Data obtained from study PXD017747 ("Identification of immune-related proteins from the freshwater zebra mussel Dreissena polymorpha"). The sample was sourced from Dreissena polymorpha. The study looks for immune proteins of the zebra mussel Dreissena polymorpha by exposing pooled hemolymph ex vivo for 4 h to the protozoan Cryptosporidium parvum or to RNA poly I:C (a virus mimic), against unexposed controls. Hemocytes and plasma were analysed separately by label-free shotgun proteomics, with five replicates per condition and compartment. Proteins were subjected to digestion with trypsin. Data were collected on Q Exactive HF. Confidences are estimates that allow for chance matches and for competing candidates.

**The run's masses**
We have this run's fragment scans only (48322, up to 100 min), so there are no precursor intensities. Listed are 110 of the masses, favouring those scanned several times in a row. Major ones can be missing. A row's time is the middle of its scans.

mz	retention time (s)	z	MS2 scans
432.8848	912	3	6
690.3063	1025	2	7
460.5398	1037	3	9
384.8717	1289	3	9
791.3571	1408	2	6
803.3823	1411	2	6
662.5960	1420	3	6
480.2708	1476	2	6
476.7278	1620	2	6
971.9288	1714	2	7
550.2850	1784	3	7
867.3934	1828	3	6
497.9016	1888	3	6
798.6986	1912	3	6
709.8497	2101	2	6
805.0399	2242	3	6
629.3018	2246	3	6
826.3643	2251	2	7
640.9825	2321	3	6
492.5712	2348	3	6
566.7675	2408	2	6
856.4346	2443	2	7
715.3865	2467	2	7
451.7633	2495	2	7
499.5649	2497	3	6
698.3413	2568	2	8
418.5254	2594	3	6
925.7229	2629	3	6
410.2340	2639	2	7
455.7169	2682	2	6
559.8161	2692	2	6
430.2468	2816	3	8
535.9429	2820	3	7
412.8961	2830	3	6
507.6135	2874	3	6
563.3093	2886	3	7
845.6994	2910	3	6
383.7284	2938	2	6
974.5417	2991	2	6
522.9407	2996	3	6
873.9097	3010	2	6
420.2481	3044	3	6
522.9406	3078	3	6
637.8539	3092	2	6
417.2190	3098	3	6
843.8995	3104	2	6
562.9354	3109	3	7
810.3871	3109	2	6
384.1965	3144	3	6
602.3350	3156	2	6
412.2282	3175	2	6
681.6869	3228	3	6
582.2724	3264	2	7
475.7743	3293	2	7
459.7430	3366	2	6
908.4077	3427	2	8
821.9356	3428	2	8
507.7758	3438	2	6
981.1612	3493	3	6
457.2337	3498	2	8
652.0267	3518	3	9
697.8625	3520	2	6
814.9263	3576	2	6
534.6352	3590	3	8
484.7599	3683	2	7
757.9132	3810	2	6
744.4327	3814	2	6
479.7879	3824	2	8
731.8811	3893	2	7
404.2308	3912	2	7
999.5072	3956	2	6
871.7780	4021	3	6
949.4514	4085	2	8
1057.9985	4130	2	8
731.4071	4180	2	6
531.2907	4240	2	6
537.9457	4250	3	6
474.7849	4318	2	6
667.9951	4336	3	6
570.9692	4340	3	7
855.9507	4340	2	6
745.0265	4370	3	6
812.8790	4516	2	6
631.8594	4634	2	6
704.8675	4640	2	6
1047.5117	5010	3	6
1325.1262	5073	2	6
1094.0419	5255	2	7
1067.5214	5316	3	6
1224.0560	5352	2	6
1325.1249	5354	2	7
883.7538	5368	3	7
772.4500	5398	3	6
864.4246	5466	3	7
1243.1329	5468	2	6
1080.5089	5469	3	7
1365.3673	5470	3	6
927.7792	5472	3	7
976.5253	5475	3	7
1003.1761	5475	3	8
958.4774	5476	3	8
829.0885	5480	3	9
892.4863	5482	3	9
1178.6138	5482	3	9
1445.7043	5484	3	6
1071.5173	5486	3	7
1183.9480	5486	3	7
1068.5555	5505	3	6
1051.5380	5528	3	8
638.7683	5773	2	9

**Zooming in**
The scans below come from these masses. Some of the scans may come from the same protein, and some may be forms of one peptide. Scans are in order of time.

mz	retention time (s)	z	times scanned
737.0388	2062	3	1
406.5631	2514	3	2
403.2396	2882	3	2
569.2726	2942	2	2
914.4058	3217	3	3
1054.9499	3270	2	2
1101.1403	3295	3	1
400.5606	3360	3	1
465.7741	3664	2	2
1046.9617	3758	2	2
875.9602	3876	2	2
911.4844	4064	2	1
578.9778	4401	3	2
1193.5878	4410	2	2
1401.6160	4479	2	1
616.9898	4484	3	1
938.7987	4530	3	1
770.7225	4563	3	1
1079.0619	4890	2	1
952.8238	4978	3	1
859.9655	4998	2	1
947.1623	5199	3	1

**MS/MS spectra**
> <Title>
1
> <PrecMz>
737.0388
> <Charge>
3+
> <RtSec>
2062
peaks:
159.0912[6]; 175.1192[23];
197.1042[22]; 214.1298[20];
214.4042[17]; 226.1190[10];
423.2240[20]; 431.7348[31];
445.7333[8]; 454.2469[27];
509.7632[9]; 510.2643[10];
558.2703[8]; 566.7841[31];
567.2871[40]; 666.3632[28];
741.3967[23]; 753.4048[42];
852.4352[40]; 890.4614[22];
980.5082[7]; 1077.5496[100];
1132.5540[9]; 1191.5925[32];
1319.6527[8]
Labelled peaks:
| m/z | ion |
|---|---|
| 175.1192 | y1 |
| 567.2871 | y4 |
| 666.3632 | y5 |
| 852.4352 | y6 |
| 1077.5496 | y8 |
| 1191.5925 | y9 |
| 1319.6527 | y10 |
| 214.1298 | b2 |
| 753.4048 | b7 |
| 890.4614 | b8 |
| 445.7333 | b8^2 |
| 509.7632 | b9^2 |
| 1132.5540 | b10 |
| 566.7841 | b10^2 |
| 197.1042 | b2-NH3 |
| 558.2703 | b10-NH3^2 |
| 226.1190 | int PQ |
| 159.0912 | immonium W |
| 510.2643 | b9^2 iso1 |
Top candidate: GRPISQNHQNPQWVTQYR (almost certain)

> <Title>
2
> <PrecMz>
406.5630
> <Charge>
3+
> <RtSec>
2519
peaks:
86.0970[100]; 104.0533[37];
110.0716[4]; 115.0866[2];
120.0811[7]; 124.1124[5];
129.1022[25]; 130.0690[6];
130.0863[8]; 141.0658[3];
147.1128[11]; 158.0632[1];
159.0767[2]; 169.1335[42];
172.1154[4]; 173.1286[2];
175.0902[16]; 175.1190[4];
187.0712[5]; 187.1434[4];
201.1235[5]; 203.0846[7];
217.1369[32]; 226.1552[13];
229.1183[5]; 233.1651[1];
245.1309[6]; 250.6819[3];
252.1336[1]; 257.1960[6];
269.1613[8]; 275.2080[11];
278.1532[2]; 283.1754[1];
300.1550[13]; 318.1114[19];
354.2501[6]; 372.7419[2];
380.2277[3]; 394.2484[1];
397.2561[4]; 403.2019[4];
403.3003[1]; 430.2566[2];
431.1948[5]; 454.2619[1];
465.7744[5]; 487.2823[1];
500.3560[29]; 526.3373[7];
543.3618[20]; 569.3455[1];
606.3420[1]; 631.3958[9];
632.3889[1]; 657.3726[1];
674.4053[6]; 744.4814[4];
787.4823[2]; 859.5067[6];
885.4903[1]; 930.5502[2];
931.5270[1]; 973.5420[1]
Labelled peaks: no ion series assigned
Top candidate: no peptide assigned

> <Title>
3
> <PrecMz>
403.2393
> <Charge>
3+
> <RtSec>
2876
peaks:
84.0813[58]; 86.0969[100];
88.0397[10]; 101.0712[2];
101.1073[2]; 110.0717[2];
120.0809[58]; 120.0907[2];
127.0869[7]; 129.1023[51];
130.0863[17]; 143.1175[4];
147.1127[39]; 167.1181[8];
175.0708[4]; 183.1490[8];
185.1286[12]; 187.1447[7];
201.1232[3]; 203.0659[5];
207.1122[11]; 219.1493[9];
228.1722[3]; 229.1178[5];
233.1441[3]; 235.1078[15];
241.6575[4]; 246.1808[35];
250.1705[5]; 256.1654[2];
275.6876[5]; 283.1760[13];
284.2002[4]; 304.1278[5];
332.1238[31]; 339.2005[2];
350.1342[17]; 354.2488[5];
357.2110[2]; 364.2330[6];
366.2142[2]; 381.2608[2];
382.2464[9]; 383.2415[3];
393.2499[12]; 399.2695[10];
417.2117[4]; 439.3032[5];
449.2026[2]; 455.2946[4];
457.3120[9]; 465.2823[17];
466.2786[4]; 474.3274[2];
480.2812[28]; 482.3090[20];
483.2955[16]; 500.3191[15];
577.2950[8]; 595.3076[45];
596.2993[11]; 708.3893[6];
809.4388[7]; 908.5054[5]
Labelled peaks:
| m/z | ion |
|---|---|
| 147.1127 | y1 |
| 246.1808 | y2 |
| 393.2499 | y3 |
| 480.2812 | y4 |
| 595.3076 | y5 |
| 708.3893 | y6 |
| 809.4388 | y7 |
| 908.5054 | y8 |
| 399.2695 | b3 |
| 500.3191 | b4 |
| 129.1023 | y1-H2O |
| 130.0863 | y1-NH3 |
| 228.1722 | y2-H2O |
| 577.2950 | y5-H2O |
| 283.1760 | b2-NH3 |
| 381.2608 | b3-H2O |
| 382.2464 | b3-NH3 |
| 482.3090 | b4-H2O |
| 483.2955 | b4-NH3 |
| 241.6575 | b4-H2O^2 |
| 175.0708 | int DS-CO |
| 201.1232 | int VT |
| 203.0659 | int DS |
| 207.1122 | int SF-CO |
| 229.1178 | int LD |
| 235.1078 | int SF |
| 332.1238 | int DSF-H2O |
| 350.1342 | int DSF |
| 449.2026 | int DSFV |
| 84.0813 | immonium K-NH3 |
| 86.0969 | immonium L/I |
| 88.0397 | immonium D |
| 101.1073 | immonium K |
| 120.0809 | immonium F |
Top candidate: K[Carbamyl]KVTLDSFVK (about even); alternatively KK[Carbamyl]VTLDSFVK (less likely)
These differ only in where the modification sits.

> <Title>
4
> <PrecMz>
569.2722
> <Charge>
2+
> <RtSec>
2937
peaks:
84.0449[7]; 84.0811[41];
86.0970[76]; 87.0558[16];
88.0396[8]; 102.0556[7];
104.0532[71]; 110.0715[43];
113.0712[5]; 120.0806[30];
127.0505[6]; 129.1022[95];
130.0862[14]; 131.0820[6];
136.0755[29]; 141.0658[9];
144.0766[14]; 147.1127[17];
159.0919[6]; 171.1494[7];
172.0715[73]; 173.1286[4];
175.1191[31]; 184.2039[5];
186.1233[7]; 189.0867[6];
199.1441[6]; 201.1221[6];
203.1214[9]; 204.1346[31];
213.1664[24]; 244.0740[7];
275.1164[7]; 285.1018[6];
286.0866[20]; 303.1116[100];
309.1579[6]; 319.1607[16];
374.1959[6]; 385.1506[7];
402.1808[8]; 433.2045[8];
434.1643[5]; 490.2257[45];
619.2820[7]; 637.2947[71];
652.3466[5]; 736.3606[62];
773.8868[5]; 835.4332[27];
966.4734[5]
Labelled peaks:
| m/z | ion |
|---|---|
| 147.1127 | y1 |
| 204.1346 | y2 |
| 319.1607 | y3 |
| 433.2045 | y4 |
| 490.2257 | y5 |
| 637.2947 | y6 |
| 736.3606 | y7 |
| 835.4332 | y8 |
| 966.4734 | y9 |
| 172.0715 | b2 |
| 303.1116 | b3 |
| 402.1808 | b4 |
| 129.1022 | y1-H2O |
| 130.0862 | y1-NH3 |
| 186.1233 | y2-H2O |
| 619.2820 | y6-H2O |
| 285.1018 | b3-H2O |
| 286.0866 | b3-NH3 |
| 385.1506 | b4-NH3 |
| 87.0558 | a1 |
| 144.0766 | a2 |
| 275.1164 | a3 |
| 171.1494 | int VV-CO |
| 199.1441 | int VV |
| 434.1643 | int FGND |
| 84.0811 | immonium K-NH3 |
| 88.0396 | immonium D |
| 104.0532 | immonium M |
| 120.0806 | immonium F |
Top candidate: NGMVVFGNDGK (almost certain)

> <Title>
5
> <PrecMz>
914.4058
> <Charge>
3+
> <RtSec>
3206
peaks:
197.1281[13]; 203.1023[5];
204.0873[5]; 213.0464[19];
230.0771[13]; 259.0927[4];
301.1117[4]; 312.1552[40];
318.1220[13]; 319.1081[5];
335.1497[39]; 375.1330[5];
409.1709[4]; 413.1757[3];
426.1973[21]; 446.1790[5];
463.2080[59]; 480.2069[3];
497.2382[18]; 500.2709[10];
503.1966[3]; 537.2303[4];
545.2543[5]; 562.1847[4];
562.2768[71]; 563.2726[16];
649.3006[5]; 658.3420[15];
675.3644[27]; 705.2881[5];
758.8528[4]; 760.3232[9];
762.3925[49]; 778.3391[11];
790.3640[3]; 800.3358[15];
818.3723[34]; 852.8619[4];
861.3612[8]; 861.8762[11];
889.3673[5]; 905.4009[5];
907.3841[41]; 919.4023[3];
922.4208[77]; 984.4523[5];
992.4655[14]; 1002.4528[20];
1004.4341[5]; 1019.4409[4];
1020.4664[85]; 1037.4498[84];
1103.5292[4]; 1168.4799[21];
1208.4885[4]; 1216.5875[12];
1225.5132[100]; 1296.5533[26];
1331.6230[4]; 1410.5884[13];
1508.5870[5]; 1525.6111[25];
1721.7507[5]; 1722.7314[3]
Labelled peaks:
| m/z | ion |
|---|---|
| 335.1497 | y2 |
| 463.2080 | y3 |
| 562.2768 | y4 |
| 675.3644 | y5 |
| 762.3925 | y6 |
| 922.4208 | y7 |
| 1037.4498 | y8 |
| 1168.4799 | y9 |
| 1225.5132 | y10 |
| 1296.5533 | y11 |
| 1410.5884 | y12 |
| 1525.6111 | y13 |
| 1721.7507 | y15 |
| 861.3612 | y15^2 |
| 203.1023 | b2 |
| 649.3006 | b6 |
| 778.3391 | b7 |
| 907.3841 | b8 |
| 1020.4664 | b9 |
| 1216.5875 | b11 |
| 1331.6230 | b12 |
| 758.8528 | b14^2 |
| 318.1220 | y2-NH3 |
| 446.1790 | y3-NH3 |
| 545.2543 | y4-NH3 |
| 658.3420 | y5-NH3 |
| 905.4009 | y7-NH3 |
| 1019.4409 | y8-H2O |
| 1208.4885 | y10-NH3 |
| 1508.5870 | y13-NH3 |
| 852.8619 | y15-NH3^2 |
| 503.1966 | b5-H2O |
| 760.3232 | b7-H2O |
| 889.3673 | b8-H2O |
| 1002.4528 | b9-H2O |
| 992.4655 | a9 |
| 197.1281 | int PV |
| 230.0771 | int DN |
| 259.0927 | int EE |
| 301.1117 | int DNA |
| 312.1552 | int PVD |
| 319.1081 | int TC[Carbamidomethyl]G |
| 375.1330 | int AGMD |
| 426.1973 | int PVDN |
| 497.2382 | int PVDNA |
| 500.2709 | int KEEI |
Top candidate: TTC[Carbamidomethyl]GTKEEIPVDNAGMDC[Carbamidomethyl]SIVQC[Carbamidomethyl]R (almost certain)

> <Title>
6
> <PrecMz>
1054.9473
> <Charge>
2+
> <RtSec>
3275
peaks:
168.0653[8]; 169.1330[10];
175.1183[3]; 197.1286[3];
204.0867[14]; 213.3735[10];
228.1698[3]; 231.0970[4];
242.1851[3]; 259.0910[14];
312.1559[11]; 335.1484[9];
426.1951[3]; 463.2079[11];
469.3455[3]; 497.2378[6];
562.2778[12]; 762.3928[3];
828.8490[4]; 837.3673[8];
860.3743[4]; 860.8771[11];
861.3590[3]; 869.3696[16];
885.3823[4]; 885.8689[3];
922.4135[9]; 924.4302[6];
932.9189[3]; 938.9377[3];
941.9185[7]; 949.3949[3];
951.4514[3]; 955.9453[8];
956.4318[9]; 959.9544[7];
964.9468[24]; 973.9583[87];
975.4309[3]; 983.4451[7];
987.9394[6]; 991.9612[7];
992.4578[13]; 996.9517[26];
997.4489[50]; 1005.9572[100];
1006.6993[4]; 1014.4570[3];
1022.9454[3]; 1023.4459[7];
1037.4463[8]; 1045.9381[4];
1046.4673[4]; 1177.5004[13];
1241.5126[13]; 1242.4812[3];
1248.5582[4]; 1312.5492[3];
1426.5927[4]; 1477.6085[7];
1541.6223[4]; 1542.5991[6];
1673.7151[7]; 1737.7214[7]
Compared with scan 5, the neutral mass is about 632.32 Da lighter. The peaks in common include that scan's y2, y3, y4, y6, y7 and y8.
Labelled peaks:
| m/z | ion |
|---|---|
| 175.1183 | y1 |
| 335.1484 | y2 |
| 463.2079 | y3 |
| 562.2778 | y4 |
| 762.3928 | y6 |
| 922.4135 | y7 |
| 1037.4463 | y8 |
| 1241.5126 | y10 |
| 1312.5492 | y11 |
| 1426.5927 | y12 |
| 1541.6223 | y13 |
| 1737.7214 | y15 |
| 869.3696 | y15^2 |
| 259.0910 | b2 |
| 1177.5004 | y10-CH4SO |
| 1477.6085 | y13-CH4SO |
| 837.3673 | y15-CH4SO^2 |
| 860.3743 | y15-H2O^2 |
| 231.0970 | a2 |
| 1045.9381 | precursor-H2O^2 |
Top candidate: EEIPVDNAGM[Oxidation]DC[Carbamidomethyl]SIVQC[Carbamidomethyl]R (highly likely)

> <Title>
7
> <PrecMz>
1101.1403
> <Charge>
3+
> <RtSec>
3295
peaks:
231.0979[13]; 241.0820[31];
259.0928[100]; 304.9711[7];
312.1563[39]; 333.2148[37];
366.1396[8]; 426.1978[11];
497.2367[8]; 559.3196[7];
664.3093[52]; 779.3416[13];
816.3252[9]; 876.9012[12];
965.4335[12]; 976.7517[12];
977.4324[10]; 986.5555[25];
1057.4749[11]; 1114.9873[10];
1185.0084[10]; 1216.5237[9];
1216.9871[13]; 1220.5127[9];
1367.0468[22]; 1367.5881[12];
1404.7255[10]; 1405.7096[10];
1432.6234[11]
Labelled peaks:
| m/z | ion |
|---|---|
| 333.2148 | y3 |
| 664.3093 | y6 |
| 779.3416 | y7 |
| 965.4335 | y9 |
| 876.9012 | y15^2 |
| 1216.5237 | y21^2 |
| 976.7517 | y26^3 |
| 259.0928 | b2 |
| 241.0820 | b2-H2O |
| 231.0979 | a2 |
| 312.1563 | int PVD |
| 426.1978 | int PVDN |
| 497.2367 | int PVDNA |
Top candidate: EEIPVDNAGM[Oxidation]DC[Carbamidomethyl]SIVQC[Carbamidomethyl]REDSVDSEDSVK picked at isotope +2 (about even); alternatively EEIPVDNAGM[Oxidation]DC[Carbamidomethyl]SIVQ[Deamidated]C[Carbamidomethyl]REDSVDSEDSVK picked at isotope +1 (less likely); alternatively EEIPVDN[Deamidated]AGM[Oxidation]DC[Carbamidomethyl]SIVQC[Carbamidomethyl]REDSVDSEDSVK picked at isotope +1 (less likely)
The 1 Da shift has two readings: isotope or deamidation.

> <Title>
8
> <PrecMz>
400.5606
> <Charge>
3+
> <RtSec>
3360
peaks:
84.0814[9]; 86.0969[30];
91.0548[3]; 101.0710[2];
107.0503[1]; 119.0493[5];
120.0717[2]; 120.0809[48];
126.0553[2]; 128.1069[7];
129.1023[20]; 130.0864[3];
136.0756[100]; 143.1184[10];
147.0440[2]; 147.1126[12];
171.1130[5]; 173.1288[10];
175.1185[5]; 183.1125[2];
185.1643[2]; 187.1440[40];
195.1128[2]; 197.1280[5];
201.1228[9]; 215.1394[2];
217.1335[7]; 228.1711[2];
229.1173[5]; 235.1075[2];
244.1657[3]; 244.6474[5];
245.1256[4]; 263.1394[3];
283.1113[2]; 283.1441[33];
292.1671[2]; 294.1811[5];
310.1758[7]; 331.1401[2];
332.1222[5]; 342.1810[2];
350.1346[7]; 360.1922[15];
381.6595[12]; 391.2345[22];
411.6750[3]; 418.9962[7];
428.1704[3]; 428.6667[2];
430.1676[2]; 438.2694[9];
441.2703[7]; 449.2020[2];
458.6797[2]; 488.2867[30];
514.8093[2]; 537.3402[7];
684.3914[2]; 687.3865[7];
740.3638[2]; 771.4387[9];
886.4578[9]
Labelled peaks:
| m/z | ion |
|---|---|
| 147.1126 | y1 |
| 310.1758 | y2 |
| 438.2694 | y3 |
| 537.3402 | y4 |
| 771.4387 | y6 |
| 886.4578 | y7 |
| 201.1228 | b2 |
| 129.1023 | y1-H2O |
| 130.0864 | y1-NH3 |
| 292.1671 | y2-H2O |
| 183.1125 | b2-H2O |
| 173.1288 | a2 |
| 187.1440 | int TL-CO |
| 197.1280 | int TL-H2O |
| 215.1394 | int TL |
| 228.1711 | int VK |
| 229.1173 | int LD |
| 235.1075 | int SF |
| 332.1222 | int DSF-H2O |
| 350.1346 | int DSF |
| 391.2345 | int VKY |
| 449.2020 | int DSFV |
| 84.0814 | immonium K-NH3 |
| 86.0969 | immonium L/I |
| 120.0809 | immonium F |
| 136.0756 | immonium Y |
Top candidate: VTLDSFVKYK (almost certain)

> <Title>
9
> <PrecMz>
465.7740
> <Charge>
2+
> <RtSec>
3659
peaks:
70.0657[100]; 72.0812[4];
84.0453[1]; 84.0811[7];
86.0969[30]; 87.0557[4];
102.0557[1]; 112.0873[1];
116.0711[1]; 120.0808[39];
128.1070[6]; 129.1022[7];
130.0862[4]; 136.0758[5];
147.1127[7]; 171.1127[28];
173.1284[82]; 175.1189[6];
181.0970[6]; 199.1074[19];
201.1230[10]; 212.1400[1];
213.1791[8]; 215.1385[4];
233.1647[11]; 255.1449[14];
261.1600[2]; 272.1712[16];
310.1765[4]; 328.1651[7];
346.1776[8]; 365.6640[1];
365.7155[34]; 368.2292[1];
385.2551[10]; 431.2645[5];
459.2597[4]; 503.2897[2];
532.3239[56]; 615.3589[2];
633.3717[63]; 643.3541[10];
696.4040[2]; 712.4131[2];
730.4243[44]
Labelled peaks:
| m/z | ion |
|---|---|
| 175.1189 | y1 |
| 272.1712 | y2 |
| 385.2551 | y3 |
| 532.3239 | y4 |
| 633.3717 | y5 |
| 730.4243 | y6 |
| 365.7155 | y6^2 |
| 201.1230 | b2 |
| 255.1449 | y2-NH3 |
| 368.2292 | y3-NH3 |
| 615.3589 | y5-H2O |
| 712.4131 | y6-H2O |
| 173.1284 | a2 |
| 171.1127 | int PT-CO |
| 181.0970 | int PT-H2O |
| 199.1074 | int PT |
| 233.1647 | int FI-CO |
| 261.1600 | int FI |
| 328.1651 | int PTF-H2O |
| 346.1776 | int PTF |
| 459.2597 | int IPTF |
| 70.0657 | immonium P |
| 86.0969 | immonium L/I |
| 112.0873 | immonium R-NH3 |
| 120.0808 | immonium F |
Top candidate: SIPTFIPR (almost certain)

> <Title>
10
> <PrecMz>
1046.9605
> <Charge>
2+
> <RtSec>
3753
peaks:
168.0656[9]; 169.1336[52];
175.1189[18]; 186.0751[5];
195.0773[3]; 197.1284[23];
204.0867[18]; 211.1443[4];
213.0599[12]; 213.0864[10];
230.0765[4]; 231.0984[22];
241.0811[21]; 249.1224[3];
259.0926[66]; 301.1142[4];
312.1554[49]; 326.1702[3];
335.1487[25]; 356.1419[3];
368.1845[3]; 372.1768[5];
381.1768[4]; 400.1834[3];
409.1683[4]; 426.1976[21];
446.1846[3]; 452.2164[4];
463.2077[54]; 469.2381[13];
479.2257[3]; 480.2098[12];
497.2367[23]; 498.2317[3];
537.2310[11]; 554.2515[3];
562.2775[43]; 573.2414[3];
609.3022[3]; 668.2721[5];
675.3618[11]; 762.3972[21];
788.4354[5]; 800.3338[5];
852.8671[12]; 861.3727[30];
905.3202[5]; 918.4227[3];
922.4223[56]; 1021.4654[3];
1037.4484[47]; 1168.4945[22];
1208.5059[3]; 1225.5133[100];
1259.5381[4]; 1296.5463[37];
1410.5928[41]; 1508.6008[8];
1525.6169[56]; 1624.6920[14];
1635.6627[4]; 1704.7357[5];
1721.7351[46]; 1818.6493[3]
Against scan 6, this peptide measures about 15.97 Da lighter. The peaks in common include scan 6's b2, y1, y2, y3, y4, y6, y7 and y8. Moved by the same mass, divided by the ion's charge: that scan's y10 to 1225.5133, y12 to 1410.5928, y13 to 1525.6169, y15 to 1721.7351, y15^2 to 861.3727.
Labelled peaks:
| m/z | ion |
|---|---|
| 175.1189 | y1 |
| 335.1487 | y2 |
| 463.2077 | y3 |
| 562.2775 | y4 |
| 675.3618 | y5 |
| 762.3972 | y6 |
| 922.4223 | y7 |
| 1037.4484 | y8 |
| 1168.4945 | y9 |
| 1225.5133 | y10 |
| 1296.5463 | y11 |
| 1410.5928 | y12 |
| 1525.6169 | y13 |
| 1624.6920 | y14 |
| 1721.7351 | y15 |
| 861.3727 | y15^2 |
| 259.0926 | b2 |
| 372.1768 | b3 |
| 446.1846 | y3-NH3 |
| 1508.6008 | y13-NH3 |
| 852.8671 | y15-NH3^2 |
| 241.0811 | b2-H2O |
| 231.0984 | a2 |
| 169.1336 | int PV-CO |
| 197.1284 | int PV |
| 211.1443 | int IP |
| 230.0765 | int DN |
| 301.1142 | int DNA |
| 312.1554 | int PVD |
| 400.1834 | int VDNA |
| 426.1976 | int PVDN |
| 497.2367 | int PVDNA |
Top candidate: EEIPVDNAGMDC[Carbamidomethyl]SIVQC[Carbamidomethyl]R (almost certain)

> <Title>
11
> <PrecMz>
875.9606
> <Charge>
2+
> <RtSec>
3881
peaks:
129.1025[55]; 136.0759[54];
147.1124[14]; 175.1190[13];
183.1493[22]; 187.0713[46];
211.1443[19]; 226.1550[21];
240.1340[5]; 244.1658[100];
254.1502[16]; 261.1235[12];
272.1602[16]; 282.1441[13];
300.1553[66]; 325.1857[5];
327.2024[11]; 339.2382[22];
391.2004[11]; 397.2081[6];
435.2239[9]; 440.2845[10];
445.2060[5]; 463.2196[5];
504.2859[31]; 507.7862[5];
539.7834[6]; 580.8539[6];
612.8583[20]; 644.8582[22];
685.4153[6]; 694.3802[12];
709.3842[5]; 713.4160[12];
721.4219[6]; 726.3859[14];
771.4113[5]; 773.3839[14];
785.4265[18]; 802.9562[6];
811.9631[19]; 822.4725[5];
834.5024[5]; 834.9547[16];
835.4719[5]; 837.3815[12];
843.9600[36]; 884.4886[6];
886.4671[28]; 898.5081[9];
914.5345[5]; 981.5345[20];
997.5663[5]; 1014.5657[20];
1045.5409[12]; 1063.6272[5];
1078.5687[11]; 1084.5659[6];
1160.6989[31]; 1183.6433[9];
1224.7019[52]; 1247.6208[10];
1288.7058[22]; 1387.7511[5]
Labelled peaks:
| m/z | ion |
|---|---|
| 147.1124 | y1 |
| 244.1658 | y2 |
| 391.2004 | y3 |
| 504.2859 | y4 |
| 837.3815 | y7 |
| 1078.5687 | y9 |
| 539.7834 | y9^2 |
| 1288.7058 | y11 |
| 644.8582 | y11^2 |
| 726.3859 | y12^2 |
| 187.0713 | b2 |
| 300.1553 | b3 |
| 463.2196 | b4 |
| 914.5345 | b8 |
| 1247.6208 | b11 |
| 129.1025 | y1-H2O |
| 226.1550 | y2-H2O |
| 327.2024 | y3-CH4SO |
| 440.2845 | y4-CH4SO |
| 773.3839 | y7-CH4SO |
| 886.4671 | y8-CH4SO |
| 1014.5657 | y9-CH4SO |
| 507.7862 | y9-CH4SO^2 |
| 1224.7019 | y11-CH4SO |
| 612.8583 | y11-CH4SO^2 |
| 282.1441 | b3-H2O |
| 445.2060 | b4-H2O |
| 997.5663 | b9-CH4SO |
| 1183.6433 | b11-CH4SO |
| 272.1602 | a3 |
| 435.2239 | a4 |
| 843.9600 | precursor-CH4SO^2 |
| 183.1493 | int PI-CO |
| 211.1443 | int PI |
| 261.1235 | int YP |
| 339.2382 | int PIK |
| 136.0759 | immonium Y |
Top candidate: EGIYPIKIM[Oxidation]ADLM[Oxidation]PK (almost certain)

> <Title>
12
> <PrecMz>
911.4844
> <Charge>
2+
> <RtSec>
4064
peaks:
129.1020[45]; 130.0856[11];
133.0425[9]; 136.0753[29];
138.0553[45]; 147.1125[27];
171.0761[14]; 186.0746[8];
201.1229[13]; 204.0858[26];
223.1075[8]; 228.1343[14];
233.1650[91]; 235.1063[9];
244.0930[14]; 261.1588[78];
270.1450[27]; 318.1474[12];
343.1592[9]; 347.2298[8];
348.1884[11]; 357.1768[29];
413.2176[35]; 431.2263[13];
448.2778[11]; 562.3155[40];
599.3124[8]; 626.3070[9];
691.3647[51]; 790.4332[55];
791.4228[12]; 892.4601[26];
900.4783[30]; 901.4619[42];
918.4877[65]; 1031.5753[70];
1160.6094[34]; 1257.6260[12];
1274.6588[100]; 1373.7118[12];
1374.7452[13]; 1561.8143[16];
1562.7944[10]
Labelled peaks:
| m/z | ion |
|---|---|
| 147.1125 | y1 |
| 347.2298 | y3 |
| 448.2778 | y4 |
| 562.3155 | y5 |
| 691.3647 | y6 |
| 790.4332 | y7 |
| 918.4877 | y8 |
| 1031.5753 | y9 |
| 1160.6094 | y10 |
| 1274.6588 | y11 |
| 1373.7118 | y12 |
| 1561.8143 | y14 |
| 261.1588 | b2 |
| 348.1884 | b3 |
| 1562.7944 | b14 |
| 129.1020 | y1-H2O |
| 130.0856 | y1-NH3 |
| 900.4783 | y8-H2O |
| 901.4619 | y8-NH3 |
| 1257.6260 | y11-NH3 |
| 431.2263 | b4-H2O |
| 233.1650 | a2 |
| 201.1229 | int TV |
| 228.1343 | int QV |
| 235.1063 | int FS |
| 244.0930 | int NE |
| 343.1592 | int VNE |
| 357.1768 | int NEI |
Top candidate: LFSTVNEIQVENTSLK (almost certain)

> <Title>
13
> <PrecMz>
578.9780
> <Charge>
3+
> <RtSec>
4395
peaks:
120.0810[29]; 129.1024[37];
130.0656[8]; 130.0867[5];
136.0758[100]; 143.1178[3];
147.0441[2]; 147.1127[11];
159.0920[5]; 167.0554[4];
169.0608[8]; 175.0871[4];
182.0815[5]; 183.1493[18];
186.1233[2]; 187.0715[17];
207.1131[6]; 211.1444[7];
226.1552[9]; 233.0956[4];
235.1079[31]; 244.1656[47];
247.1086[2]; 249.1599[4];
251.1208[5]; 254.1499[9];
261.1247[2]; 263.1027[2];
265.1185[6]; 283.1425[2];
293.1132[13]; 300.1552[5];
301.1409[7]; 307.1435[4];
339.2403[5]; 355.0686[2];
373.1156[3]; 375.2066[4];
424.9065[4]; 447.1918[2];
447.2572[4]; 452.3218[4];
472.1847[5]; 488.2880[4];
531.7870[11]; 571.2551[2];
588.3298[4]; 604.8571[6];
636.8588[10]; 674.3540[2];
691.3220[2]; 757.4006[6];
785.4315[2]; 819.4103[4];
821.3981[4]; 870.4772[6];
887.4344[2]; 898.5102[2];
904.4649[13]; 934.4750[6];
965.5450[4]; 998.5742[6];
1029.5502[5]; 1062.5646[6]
Compared with scan 11, this peptide measures about 15.99 Da lighter. The peaks in common include scan 11's b2, b3, y1 and y2. Moved by the same mass, divided by the ion's charge: that scan's y3 to 375.2066, y4 to 488.2880, y7 to 821.3981, y9 to 1062.5646, y9^2 to 531.7870.
Labelled peaks:
| m/z | ion |
|---|---|
| 147.1127 | y1 |
| 244.1656 | y2 |
| 375.2066 | y3 |
| 488.2880 | y4 |
| 674.3540 | y6 |
| 821.3981 | y7 |
| 934.4750 | y8 |
| 1062.5646 | y9 |
| 531.7870 | y9^2 |
| 588.3298 | y10^2 |
| 636.8588 | y11^2 |
| 187.0715 | b2 |
| 300.1552 | b3 |
| 129.1024 | y1-H2O |
| 130.0867 | y1-NH3 |
| 226.1552 | y2-H2O |
| 870.4772 | y8-CH4SO |
| 998.5742 | y9-CH4SO |
| 604.8571 | y11-CH4SO^2 |
| 169.0608 | b2-H2O |
| 183.1493 | int PI-CO |
| 211.1444 | int PI |
| 261.1247 | int YP |
| 339.2403 | int PIK |
| 447.1918 | int IM[Oxidation]AD |
| 452.3218 | int PIKI |
| 136.0758 | immonium Y |
Top candidate: EGIYPIKIM[Oxidation]ADLMPK (almost certain)

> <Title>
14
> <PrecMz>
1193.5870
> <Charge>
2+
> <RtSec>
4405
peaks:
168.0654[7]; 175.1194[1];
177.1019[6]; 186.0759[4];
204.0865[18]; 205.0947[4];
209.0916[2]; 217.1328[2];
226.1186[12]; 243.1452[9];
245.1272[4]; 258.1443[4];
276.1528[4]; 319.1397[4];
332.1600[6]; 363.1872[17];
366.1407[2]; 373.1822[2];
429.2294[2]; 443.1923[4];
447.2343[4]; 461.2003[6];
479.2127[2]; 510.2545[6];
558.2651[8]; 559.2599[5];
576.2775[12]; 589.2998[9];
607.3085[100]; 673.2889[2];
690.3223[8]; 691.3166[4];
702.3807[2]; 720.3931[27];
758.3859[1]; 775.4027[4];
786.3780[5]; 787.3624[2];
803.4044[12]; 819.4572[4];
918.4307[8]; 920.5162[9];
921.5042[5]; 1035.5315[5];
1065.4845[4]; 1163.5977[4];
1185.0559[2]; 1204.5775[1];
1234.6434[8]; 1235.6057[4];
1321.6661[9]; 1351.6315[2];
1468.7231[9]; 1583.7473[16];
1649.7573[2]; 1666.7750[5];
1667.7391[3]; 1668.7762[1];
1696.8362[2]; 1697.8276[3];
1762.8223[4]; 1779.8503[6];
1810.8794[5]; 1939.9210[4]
Labelled peaks:
| m/z | ion |
|---|---|
| 276.1528 | y2 |
| 363.1872 | y3 |
| 510.2545 | y4 |
| 607.3085 | y5 |
| 720.3931 | y6 |
| 819.4572 | y7 |
| 920.5162 | y8 |
| 1035.5315 | y9 |
| 1163.5977 | y10 |
| 1234.6434 | y11 |
| 1321.6661 | y12 |
| 1468.7231 | y13 |
| 1583.7473 | y14 |
| 1696.8362 | y15 |
| 1810.8794 | y16 |
| 1939.9210 | y17 |
| 205.0947 | b2 |
| 319.1397 | b3 |
| 447.2343 | b4 |
| 576.2775 | b5 |
| 690.3223 | b6 |
| 803.4044 | b7 |
| 918.4307 | b8 |
| 1065.4845 | b9 |
| 1351.6315 | b12 |
| 1666.7750 | b15 |
| 1779.8503 | b16 |
| 258.1443 | y2-H2O |
| 589.2998 | y5-H2O |
| 702.3807 | y6-H2O |
| 429.2294 | b4-H2O |
| 558.2651 | b5-H2O |
| 559.2599 | b5-NH3 |
| 673.2889 | b6-NH3 |
| 786.3780 | b7-NH3 |
| 1649.7573 | b15-NH3 |
| 1762.8223 | b16-NH3 |
| 177.1019 | a2 |
| 1185.0559 | precursor-NH3^2 |
| 217.1328 | int PF-CO |
| 243.1452 | int NK |
| 245.1272 | int PF |
| 332.1600 | int PFS |
| 461.2003 | int PFSE |
| 1697.8276 | y15 iso1 |
Top candidate: GFNKENIDFSAQDTVLPFSEK (almost certain)

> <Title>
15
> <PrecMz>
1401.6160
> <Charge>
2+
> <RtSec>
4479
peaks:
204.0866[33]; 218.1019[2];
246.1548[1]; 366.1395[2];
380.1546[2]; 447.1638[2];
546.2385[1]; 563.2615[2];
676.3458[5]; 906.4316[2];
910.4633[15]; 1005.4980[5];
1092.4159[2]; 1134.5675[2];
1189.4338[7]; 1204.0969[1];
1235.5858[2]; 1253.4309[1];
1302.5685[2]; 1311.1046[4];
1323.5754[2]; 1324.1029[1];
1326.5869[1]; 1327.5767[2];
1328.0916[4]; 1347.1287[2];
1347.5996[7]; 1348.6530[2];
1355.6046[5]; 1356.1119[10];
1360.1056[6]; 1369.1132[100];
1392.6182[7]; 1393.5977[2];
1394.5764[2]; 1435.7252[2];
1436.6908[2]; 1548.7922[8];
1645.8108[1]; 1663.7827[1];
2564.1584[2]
Labelled peaks:
| m/z | ion |
|---|---|
| 563.2615 | y4 |
| 676.3458 | y5 |
| 906.4316 | y7 |
| 1005.4980 | y8 |
| 1134.5675 | y9 |
| 1235.5858 | y10 |
| 1348.6530 | y11 |
| 1435.7252 | y12 |
| 1548.7922 | y13 |
| 910.4633 | y15^2 |
| 1327.5767 | y22^2 |
| 1253.4309 | b10 |
| 447.1638 | y3-NH3 |
| 546.2385 | y4-NH3 |
| 1645.8108 | y14-H2O |
| 1189.4338 | b10-CH4SO |
| 1369.1132 | precursor-CH4SO^2 |
| 1392.6182 | precursor-NH3^2 |
Top candidate: M[Oxidation]SC[Carbamidomethyl]PSC[Carbamidomethyl]QDRDISITEVTELVC[Carbamidomethyl]ER picked at isotope +1 (almost certain)

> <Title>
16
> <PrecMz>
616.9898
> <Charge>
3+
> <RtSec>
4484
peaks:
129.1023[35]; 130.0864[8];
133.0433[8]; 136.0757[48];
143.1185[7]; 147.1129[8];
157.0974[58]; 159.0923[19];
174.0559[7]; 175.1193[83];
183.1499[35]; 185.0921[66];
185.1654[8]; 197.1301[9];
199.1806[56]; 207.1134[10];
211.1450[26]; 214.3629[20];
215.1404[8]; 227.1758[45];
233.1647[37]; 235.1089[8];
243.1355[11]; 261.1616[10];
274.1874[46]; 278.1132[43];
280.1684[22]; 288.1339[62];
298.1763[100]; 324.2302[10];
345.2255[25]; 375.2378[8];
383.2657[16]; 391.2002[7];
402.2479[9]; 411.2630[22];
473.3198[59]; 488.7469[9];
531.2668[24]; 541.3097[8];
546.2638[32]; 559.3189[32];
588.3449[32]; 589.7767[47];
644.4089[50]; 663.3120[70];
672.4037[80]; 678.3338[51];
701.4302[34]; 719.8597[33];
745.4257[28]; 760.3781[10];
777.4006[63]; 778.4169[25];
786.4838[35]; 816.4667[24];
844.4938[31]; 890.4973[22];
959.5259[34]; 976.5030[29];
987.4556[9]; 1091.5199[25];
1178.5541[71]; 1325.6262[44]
Labelled peaks:
| m/z | ion |
|---|---|
| 175.1193 | y1 |
| 274.1874 | y2 |
| 345.2255 | y3 |
| 473.3198 | y4 |
| 588.3449 | y5 |
| 701.4302 | y6 |
| 816.4667 | y7 |
| 976.5030 | y8 |
| 488.7469 | y8^2 |
| 1091.5199 | y9 |
| 546.2638 | y9^2 |
| 1178.5541 | y10 |
| 589.7767 | y10^2 |
| 1325.6262 | y11 |
| 663.3120 | y11^2 |
| 719.8597 | y12^2 |
| 185.0921 | b2 |
| 298.1763 | b3 |
| 411.2630 | b4 |
| 280.1684 | b3-H2O |
| 157.0974 | a2 |
| 383.2657 | a4 |
| 183.1499 | int PL-CO |
| 199.1806 | int LI-CO |
| 207.1134 | int FS-CO |
| 211.1450 | int PL |
| 227.1758 | int LI |
| 233.1647 | int IF-CO |
| 235.1089 | int FS |
| 261.1616 | int IF |
| 324.2302 | int PLI |
| 133.0433 | immonium C(cam) |
Top candidate: SPLIIFSDC[Carbamidomethyl]DLDKAVR (almost certain)

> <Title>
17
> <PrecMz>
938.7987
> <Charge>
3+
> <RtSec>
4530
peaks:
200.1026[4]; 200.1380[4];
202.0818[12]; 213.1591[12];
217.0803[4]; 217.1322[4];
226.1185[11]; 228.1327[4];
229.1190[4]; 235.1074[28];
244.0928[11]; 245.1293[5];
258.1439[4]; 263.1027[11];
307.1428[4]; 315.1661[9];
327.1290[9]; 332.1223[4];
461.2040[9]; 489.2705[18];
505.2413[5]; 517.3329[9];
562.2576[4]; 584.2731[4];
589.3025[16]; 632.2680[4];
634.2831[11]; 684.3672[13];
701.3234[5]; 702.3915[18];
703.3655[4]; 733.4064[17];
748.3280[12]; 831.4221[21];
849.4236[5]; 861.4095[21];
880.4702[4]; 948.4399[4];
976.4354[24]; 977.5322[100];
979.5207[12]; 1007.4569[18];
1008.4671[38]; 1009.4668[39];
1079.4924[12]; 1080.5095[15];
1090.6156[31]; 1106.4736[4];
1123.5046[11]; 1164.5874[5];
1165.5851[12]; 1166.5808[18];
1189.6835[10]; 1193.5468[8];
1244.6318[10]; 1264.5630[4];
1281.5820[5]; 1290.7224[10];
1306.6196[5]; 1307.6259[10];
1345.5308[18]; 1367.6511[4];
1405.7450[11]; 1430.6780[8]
Labelled peaks:
| m/z | ion |
|---|---|
| 517.3329 | y4 |
| 733.4064 | y6 |
| 880.4702 | y7 |
| 977.5322 | y8 |
| 489.2705 | y8^2 |
| 1090.6156 | y9 |
| 1189.6835 | y10 |
| 1290.7224 | y11 |
| 1405.7450 | y12 |
| 505.2413 | b4 |
| 634.2831 | b5 |
| 748.3280 | b6 |
| 861.4095 | b7 |
| 976.4354 | b8 |
| 1123.5046 | b9 |
| 562.2576 | b9^2 |
| 1281.5820 | b11 |
| 258.1439 | y2-H2O |
| 1106.4736 | b9-NH3 |
| 1264.5630 | b11-NH3 |
| 948.4399 | a8 |
| 200.1026 | int AQ |
| 200.1380 | int NI-CO |
| 213.1591 | int VL |
| 217.0803 | int DT |
| 217.1322 | int PF-CO |
| 228.1327 | int NI |
| 229.1190 | int ID |
| 235.1074 | int FS |
| 244.0928 | int EN |
| 245.1293 | int PF |
| 263.1027 | int DF |
| 461.2040 | int PFSE |
| 589.3025 | int PFSEK |
Top candidate: GFNK[Carboxymethyl]ENIDFSAQDTVLPFSEKLEK (less likely); alternatively [Carboxymethyl]-GFNKENIDFSAQDTVLPFSEKLEK (less likely)
These differ only in where the modification sits.

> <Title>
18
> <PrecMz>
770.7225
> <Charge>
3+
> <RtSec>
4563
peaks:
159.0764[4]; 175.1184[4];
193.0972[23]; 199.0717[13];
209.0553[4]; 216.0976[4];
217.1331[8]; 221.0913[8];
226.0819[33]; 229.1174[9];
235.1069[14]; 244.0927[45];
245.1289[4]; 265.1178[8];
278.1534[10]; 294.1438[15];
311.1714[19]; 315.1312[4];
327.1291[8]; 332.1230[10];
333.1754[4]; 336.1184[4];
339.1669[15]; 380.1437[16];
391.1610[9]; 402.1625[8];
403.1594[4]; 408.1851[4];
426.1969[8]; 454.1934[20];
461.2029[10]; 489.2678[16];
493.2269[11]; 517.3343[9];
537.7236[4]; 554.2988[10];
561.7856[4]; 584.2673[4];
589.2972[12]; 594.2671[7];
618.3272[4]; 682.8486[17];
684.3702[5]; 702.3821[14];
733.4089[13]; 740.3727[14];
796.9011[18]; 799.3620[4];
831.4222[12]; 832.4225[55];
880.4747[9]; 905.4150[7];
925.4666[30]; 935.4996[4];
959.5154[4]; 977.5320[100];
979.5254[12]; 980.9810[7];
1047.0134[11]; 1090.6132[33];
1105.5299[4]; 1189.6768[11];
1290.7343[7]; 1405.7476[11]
Labelled peaks:
| m/z | ion |
|---|---|
| 517.3343 | y4 |
| 733.4089 | y6 |
| 880.4747 | y7 |
| 977.5320 | y8 |
| 489.2678 | y8^2 |
| 1090.6132 | y9 |
| 1189.6768 | y10 |
| 1290.7343 | y11 |
| 1405.7476 | y12 |
| 244.0927 | b2 |
| 959.5154 | y8-H2O |
| 226.0819 | b2-H2O |
| 339.1669 | b3-H2O |
| 454.1934 | b4-H2O |
| 216.0976 | a2 |
| 159.0764 | int SA |
| 217.1331 | int PF-CO |
| 229.1174 | int ID |
| 235.1069 | int FS |
| 245.1289 | int PF |
| 315.1312 | int AQD |
| 402.1625 | int SAQD |
| 461.2029 | int PFSE |
| 589.2972 | int PFSEK |
| 702.3821 | int PFSEKL |
Top candidate: ENIDFSAQDTVLPFSEKLEK (highly likely)

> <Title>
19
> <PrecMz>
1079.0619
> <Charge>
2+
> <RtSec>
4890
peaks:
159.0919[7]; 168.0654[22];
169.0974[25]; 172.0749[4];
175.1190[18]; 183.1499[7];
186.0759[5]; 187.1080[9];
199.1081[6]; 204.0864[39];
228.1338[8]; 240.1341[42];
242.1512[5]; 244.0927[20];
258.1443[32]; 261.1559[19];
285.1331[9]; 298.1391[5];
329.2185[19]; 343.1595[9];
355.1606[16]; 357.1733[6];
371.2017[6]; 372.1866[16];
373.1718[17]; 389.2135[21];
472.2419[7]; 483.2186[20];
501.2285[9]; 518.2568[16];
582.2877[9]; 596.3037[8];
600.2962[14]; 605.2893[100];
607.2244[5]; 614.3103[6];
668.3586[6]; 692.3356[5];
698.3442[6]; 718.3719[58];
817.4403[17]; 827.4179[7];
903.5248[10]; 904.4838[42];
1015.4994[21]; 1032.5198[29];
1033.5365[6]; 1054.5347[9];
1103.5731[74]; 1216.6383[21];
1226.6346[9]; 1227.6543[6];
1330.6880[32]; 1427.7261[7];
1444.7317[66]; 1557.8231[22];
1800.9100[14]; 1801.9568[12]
Labelled peaks:
| m/z | ion |
|---|---|
| 261.1559 | y2 |
| 389.2135 | y3 |
| 518.2568 | y4 |
| 605.2893 | y5 |
| 718.3719 | y6 |
| 817.4403 | y7 |
| 904.4838 | y8 |
| 1032.5198 | y9 |
| 1103.5731 | y10 |
| 1216.6383 | y11 |
| 1330.6880 | y12 |
| 1444.7317 | y13 |
| 1557.8231 | y14 |
| 1800.9100 | y16 |
| 187.1080 | b2 |
| 258.1443 | b3 |
| 472.2419 | b5 |
| 600.2962 | b6 |
| 827.4179 | b8 |
| 1054.5347 | b10 |
| 371.2017 | y3-H2O |
| 372.1866 | y3-NH3 |
| 501.2285 | y4-NH3 |
| 1015.4994 | y9-NH3 |
| 1427.7261 | y13-NH3 |
| 169.0974 | b2-H2O |
| 240.1341 | b3-H2O |
| 582.2877 | b6-H2O |
| 228.1338 | int IN |
| 242.1512 | int QI |
| 244.0927 | int DQ |
| 343.1595 | int VDQ |
| 357.1733 | int DQI |
| 373.1718 | int SAVD |
Top candidate: VSAVDQINNLAQSVISEQNK (almost certain)

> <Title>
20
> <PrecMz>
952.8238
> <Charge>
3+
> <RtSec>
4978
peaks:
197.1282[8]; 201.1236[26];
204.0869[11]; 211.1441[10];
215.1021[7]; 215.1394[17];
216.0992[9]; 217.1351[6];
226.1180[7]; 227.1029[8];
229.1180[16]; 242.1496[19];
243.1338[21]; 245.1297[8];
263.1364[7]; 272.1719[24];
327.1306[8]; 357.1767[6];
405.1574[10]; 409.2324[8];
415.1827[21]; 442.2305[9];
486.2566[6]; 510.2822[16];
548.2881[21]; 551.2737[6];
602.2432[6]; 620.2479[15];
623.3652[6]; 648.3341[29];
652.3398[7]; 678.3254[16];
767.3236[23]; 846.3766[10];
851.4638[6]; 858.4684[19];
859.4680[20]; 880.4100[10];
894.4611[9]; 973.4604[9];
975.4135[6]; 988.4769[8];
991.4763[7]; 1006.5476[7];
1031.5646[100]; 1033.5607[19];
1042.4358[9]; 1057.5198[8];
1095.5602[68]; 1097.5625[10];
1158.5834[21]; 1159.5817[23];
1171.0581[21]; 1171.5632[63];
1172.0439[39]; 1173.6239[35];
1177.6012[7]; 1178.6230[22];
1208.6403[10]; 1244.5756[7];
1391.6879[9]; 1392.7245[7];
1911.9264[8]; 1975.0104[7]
Labelled peaks:
| m/z | ion |
|---|---|
| 272.1719 | y2 |
| 409.2324 | y3 |
| 510.2822 | y4 |
| 623.3652 | y5 |
| 851.4638 | y7 |
| 1095.5602 | y9 |
| 548.2881 | y9^2 |
| 1208.6403 | y10 |
| 1392.7245 | y24^2 |
| 242.1496 | b3 |
| 442.2305 | b5 |
| 1031.5646 | y9-CH4SO |
| 652.3398 | b7-NH3 |
Top candidate: ALGAELNVLPFC[Carbamidomethyl]SQFIPM[Oxidation]EVITHPR picked at isotope +1 (about even); alternatively ALGAELNVLPFC[Carbamidomethyl]SQ[Deamidated]FIPM[Oxidation]EVITHPR (less likely)
The 1 Da shift has two readings: isotope or deamidation.

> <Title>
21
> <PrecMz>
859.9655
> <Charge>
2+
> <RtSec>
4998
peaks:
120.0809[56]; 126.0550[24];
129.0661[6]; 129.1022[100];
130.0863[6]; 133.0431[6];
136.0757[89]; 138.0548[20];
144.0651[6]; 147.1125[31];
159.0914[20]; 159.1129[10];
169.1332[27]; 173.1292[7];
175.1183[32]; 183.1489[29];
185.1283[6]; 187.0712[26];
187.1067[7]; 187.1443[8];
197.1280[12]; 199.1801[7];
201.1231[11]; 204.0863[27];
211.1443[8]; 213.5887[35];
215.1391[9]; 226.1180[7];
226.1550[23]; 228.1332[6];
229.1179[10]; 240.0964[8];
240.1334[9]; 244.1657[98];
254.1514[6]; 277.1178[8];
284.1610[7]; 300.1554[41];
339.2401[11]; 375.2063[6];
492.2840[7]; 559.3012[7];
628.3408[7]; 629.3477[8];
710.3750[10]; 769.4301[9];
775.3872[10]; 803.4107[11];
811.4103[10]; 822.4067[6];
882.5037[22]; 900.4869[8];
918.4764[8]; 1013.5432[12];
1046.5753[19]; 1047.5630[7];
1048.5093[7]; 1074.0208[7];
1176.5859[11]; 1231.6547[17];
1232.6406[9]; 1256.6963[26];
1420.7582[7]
Against scan 13, this peptide measures about 16.00 Da lighter. Shared peaks include that scan's b2, b3, y1, y2 and y3. Moved by the same mass: that scan's y8 to 918.4764, y9 to 1046.5753.
Labelled peaks:
| m/z | ion |
|---|---|
| 147.1125 | y1 |
| 244.1657 | y2 |
| 375.2063 | y3 |
| 918.4764 | y8 |
| 1046.5753 | y9 |
| 187.0712 | b2 |
| 300.1554 | b3 |
| 129.1022 | y1-H2O |
| 130.0863 | y1-NH3 |
| 226.1550 | y2-H2O |
| 339.2401 | int PIK |
| 136.0757 | immonium Y |
Top candidate: EGIYPIKIMADLMPK (almost certain)

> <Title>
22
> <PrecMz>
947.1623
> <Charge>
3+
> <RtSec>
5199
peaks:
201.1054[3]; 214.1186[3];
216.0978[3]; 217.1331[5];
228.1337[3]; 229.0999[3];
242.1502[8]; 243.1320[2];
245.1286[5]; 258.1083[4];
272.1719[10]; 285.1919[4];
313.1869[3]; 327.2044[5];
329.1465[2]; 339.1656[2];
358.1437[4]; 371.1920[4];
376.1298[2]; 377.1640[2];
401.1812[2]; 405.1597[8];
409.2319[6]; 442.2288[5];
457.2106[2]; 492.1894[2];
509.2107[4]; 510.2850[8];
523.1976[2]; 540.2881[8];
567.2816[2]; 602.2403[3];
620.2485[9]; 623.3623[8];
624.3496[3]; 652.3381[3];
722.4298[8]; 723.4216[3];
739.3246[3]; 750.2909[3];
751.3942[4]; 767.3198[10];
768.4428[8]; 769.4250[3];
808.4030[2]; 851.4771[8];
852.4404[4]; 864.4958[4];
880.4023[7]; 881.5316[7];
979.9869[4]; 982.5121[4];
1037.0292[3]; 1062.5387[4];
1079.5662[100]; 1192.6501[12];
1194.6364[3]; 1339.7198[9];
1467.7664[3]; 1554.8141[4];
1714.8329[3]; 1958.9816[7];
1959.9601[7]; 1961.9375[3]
Labelled peaks:
| m/z | ion |
|---|---|
| 272.1719 | y2 |
| 409.2319 | y3 |
| 510.2850 | y4 |
| 623.3623 | y5 |
| 722.4298 | y6 |
| 851.4771 | y7 |
| 982.5121 | y8 |
| 1079.5662 | y9 |
| 540.2881 | y9^2 |
| 1192.6501 | y10 |
| 1339.7198 | y11 |
| 1467.7664 | y12 |
| 1554.8141 | y13 |
| 1714.8329 | y14 |
| 1958.9816 | y16 |
| 979.9869 | y16^2 |
| 242.1502 | b3 |
| 313.1869 | b4 |
| 442.2288 | b5 |
| 1062.5387 | y9-NH3 |
| 652.3381 | b7-NH3 |
| 751.3942 | b8-NH3 |
| 285.1919 | a4 |
| 201.1054 | int PM-CO |
| 214.1186 | int NV |
| 216.0978 | int SQ |
| 217.1331 | int PF-CO |
| 228.1337 | int LN |
| 229.0999 | int PM |
| 243.1320 | int EL |
| 245.1286 | int PF |
| 258.1083 | int GAE |
| 327.2044 | int LNV |
| 358.1437 | int PME |
| 371.1920 | int LGAE |
| 376.1298 | int C[Carbamidomethyl]SQ |
| 405.1597 | int PFC[Carbamidomethyl] |
| 457.2106 | int PMEV |
| 492.1894 | int PFC[Carbamidomethyl]S |
| 523.1976 | int FC[Carbamidomethyl]SQ |
| 620.2485 | int PFC[Carbamidomethyl]SQ |
| 767.3198 | int PFC[Carbamidomethyl]SQF |
Top candidate: ALGAELNVLPFC[Carbamidomethyl]SQFIPMEVITHPR (almost certain)

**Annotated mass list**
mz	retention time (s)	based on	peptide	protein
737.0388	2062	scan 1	GRPISQNHQNPQWVTQYR	Uncharacterized protein (A0A9D4I7D7)
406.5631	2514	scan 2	unknown	-
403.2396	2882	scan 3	K[Carbamyl]KVTLDSFVK (site uncertain)	Uncharacterized protein (A0A9D4QKP6)
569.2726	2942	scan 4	NGMVVFGNDGK	formyltetrahydrofolate dehydrogenase (A0A9D4RPE9)
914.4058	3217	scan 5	TTC[Carbamidomethyl]GTKEEIPVDNAGMDC[Carbamidomethyl]SIVQC[Carbamidomethyl]R	Uncharacterized protein (A0A9D4QKP6)
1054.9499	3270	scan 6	EEIPVDNAGM[Oxidation]DC[Carbamidomethyl]SIVQC[Carbamidomethyl]R	Uncharacterized protein (A0A9D4QKP6)
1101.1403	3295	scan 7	EEIPVDNAGM[Oxidation]DC[Carbamidomethyl]SIVQC[Carbamidomethyl]REDSVDSEDSVK picked at isotope +2 (uncertain)	Uncharacterized protein (A0A9D4QKP6)
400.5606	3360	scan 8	VTLDSFVKYK	Uncharacterized protein (A0A9D4QKP6)
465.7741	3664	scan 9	SIPTFIPR	Uncharacterized protein (A0A9D4HWE7)
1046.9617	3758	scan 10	EEIPVDNAGMDC[Carbamidomethyl]SIVQC[Carbamidomethyl]R	Uncharacterized protein (A0A9D4QKP6)
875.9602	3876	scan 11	EGIYPIKIM[Oxidation]ADLM[Oxidation]PK	Uncharacterized protein (A0A9D4QKP6)
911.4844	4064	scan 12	LFSTVNEIQVENTSLK	Uncharacterized protein (A0A9D4I7D7)
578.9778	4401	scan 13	EGIYPIKIM[Oxidation]ADLMPK	Uncharacterized protein (A0A9D4QKP6)
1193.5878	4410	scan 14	GFNKENIDFSAQDTVLPFSEK	Uncharacterized protein (A0A9D4QKP6)
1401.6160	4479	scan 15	M[Oxidation]SC[Carbamidomethyl]PSC[Carbamidomethyl]QDRDISITEVTELVC[Carbamidomethyl]ER picked at isotope +1	Uncharacterized protein (A0A9D4QKP6)
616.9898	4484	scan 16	SPLIIFSDC[Carbamidomethyl]DLDKAVR	formyltetrahydrofolate dehydrogenase (A0A9D4RPE9)
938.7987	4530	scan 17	GFNK[Carboxymethyl]ENIDFSAQDTVLPFSEKLEK (only a guess)	Uncharacterized protein (A0A9D4QKP6), if the peptide is right
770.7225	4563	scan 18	ENIDFSAQDTVLPFSEKLEK	Uncharacterized protein (A0A9D4QKP6)
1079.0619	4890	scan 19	VSAVDQINNLAQSVISEQNK	Uncharacterized protein (A0A9D4I7D7)
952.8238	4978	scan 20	ALGAELNVLPFC[Carbamidomethyl]SQFIPM[Oxidation]EVITHPR picked at isotope +1 (uncertain)	formyltetrahydrofolate dehydrogenase (A0A9D4RPE9)
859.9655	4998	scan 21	EGIYPIKIMADLMPK	Uncharacterized protein (A0A9D4QKP6)
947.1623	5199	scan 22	ALGAELNVLPFC[Carbamidomethyl]SQFIPMEVITHPR	formyltetrahydrofolate dehydrogenase (A0A9D4RPE9)

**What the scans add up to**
- Scans 1, 12 and 19: 3 peptides of Uncharacterized protein (DPMN_184433, A0A9D4I7D7). These scans cover residues 105-120, 182-201 and 931-948 of its 1018 residues.
- Scans 3, 5, 6, 7, 8, 10, 11, 13, 14, 15, 18 and 21: 9 peptides of Uncharacterized protein (DPMN_108189, A0A9D4QKP6). These scans cover residues 826-883, 896-922 and 946-969 of its 1010 residues. Scan 17 may belong here too.
- Scans 4, 16, 20 and 22: 3 peptides of formyltetrahydrofolate dehydrogenase (DPMN_000340, A0A9D4RPE9). These scans cover residues 354-378, 553-563 and 955-970 of its 1181 residues.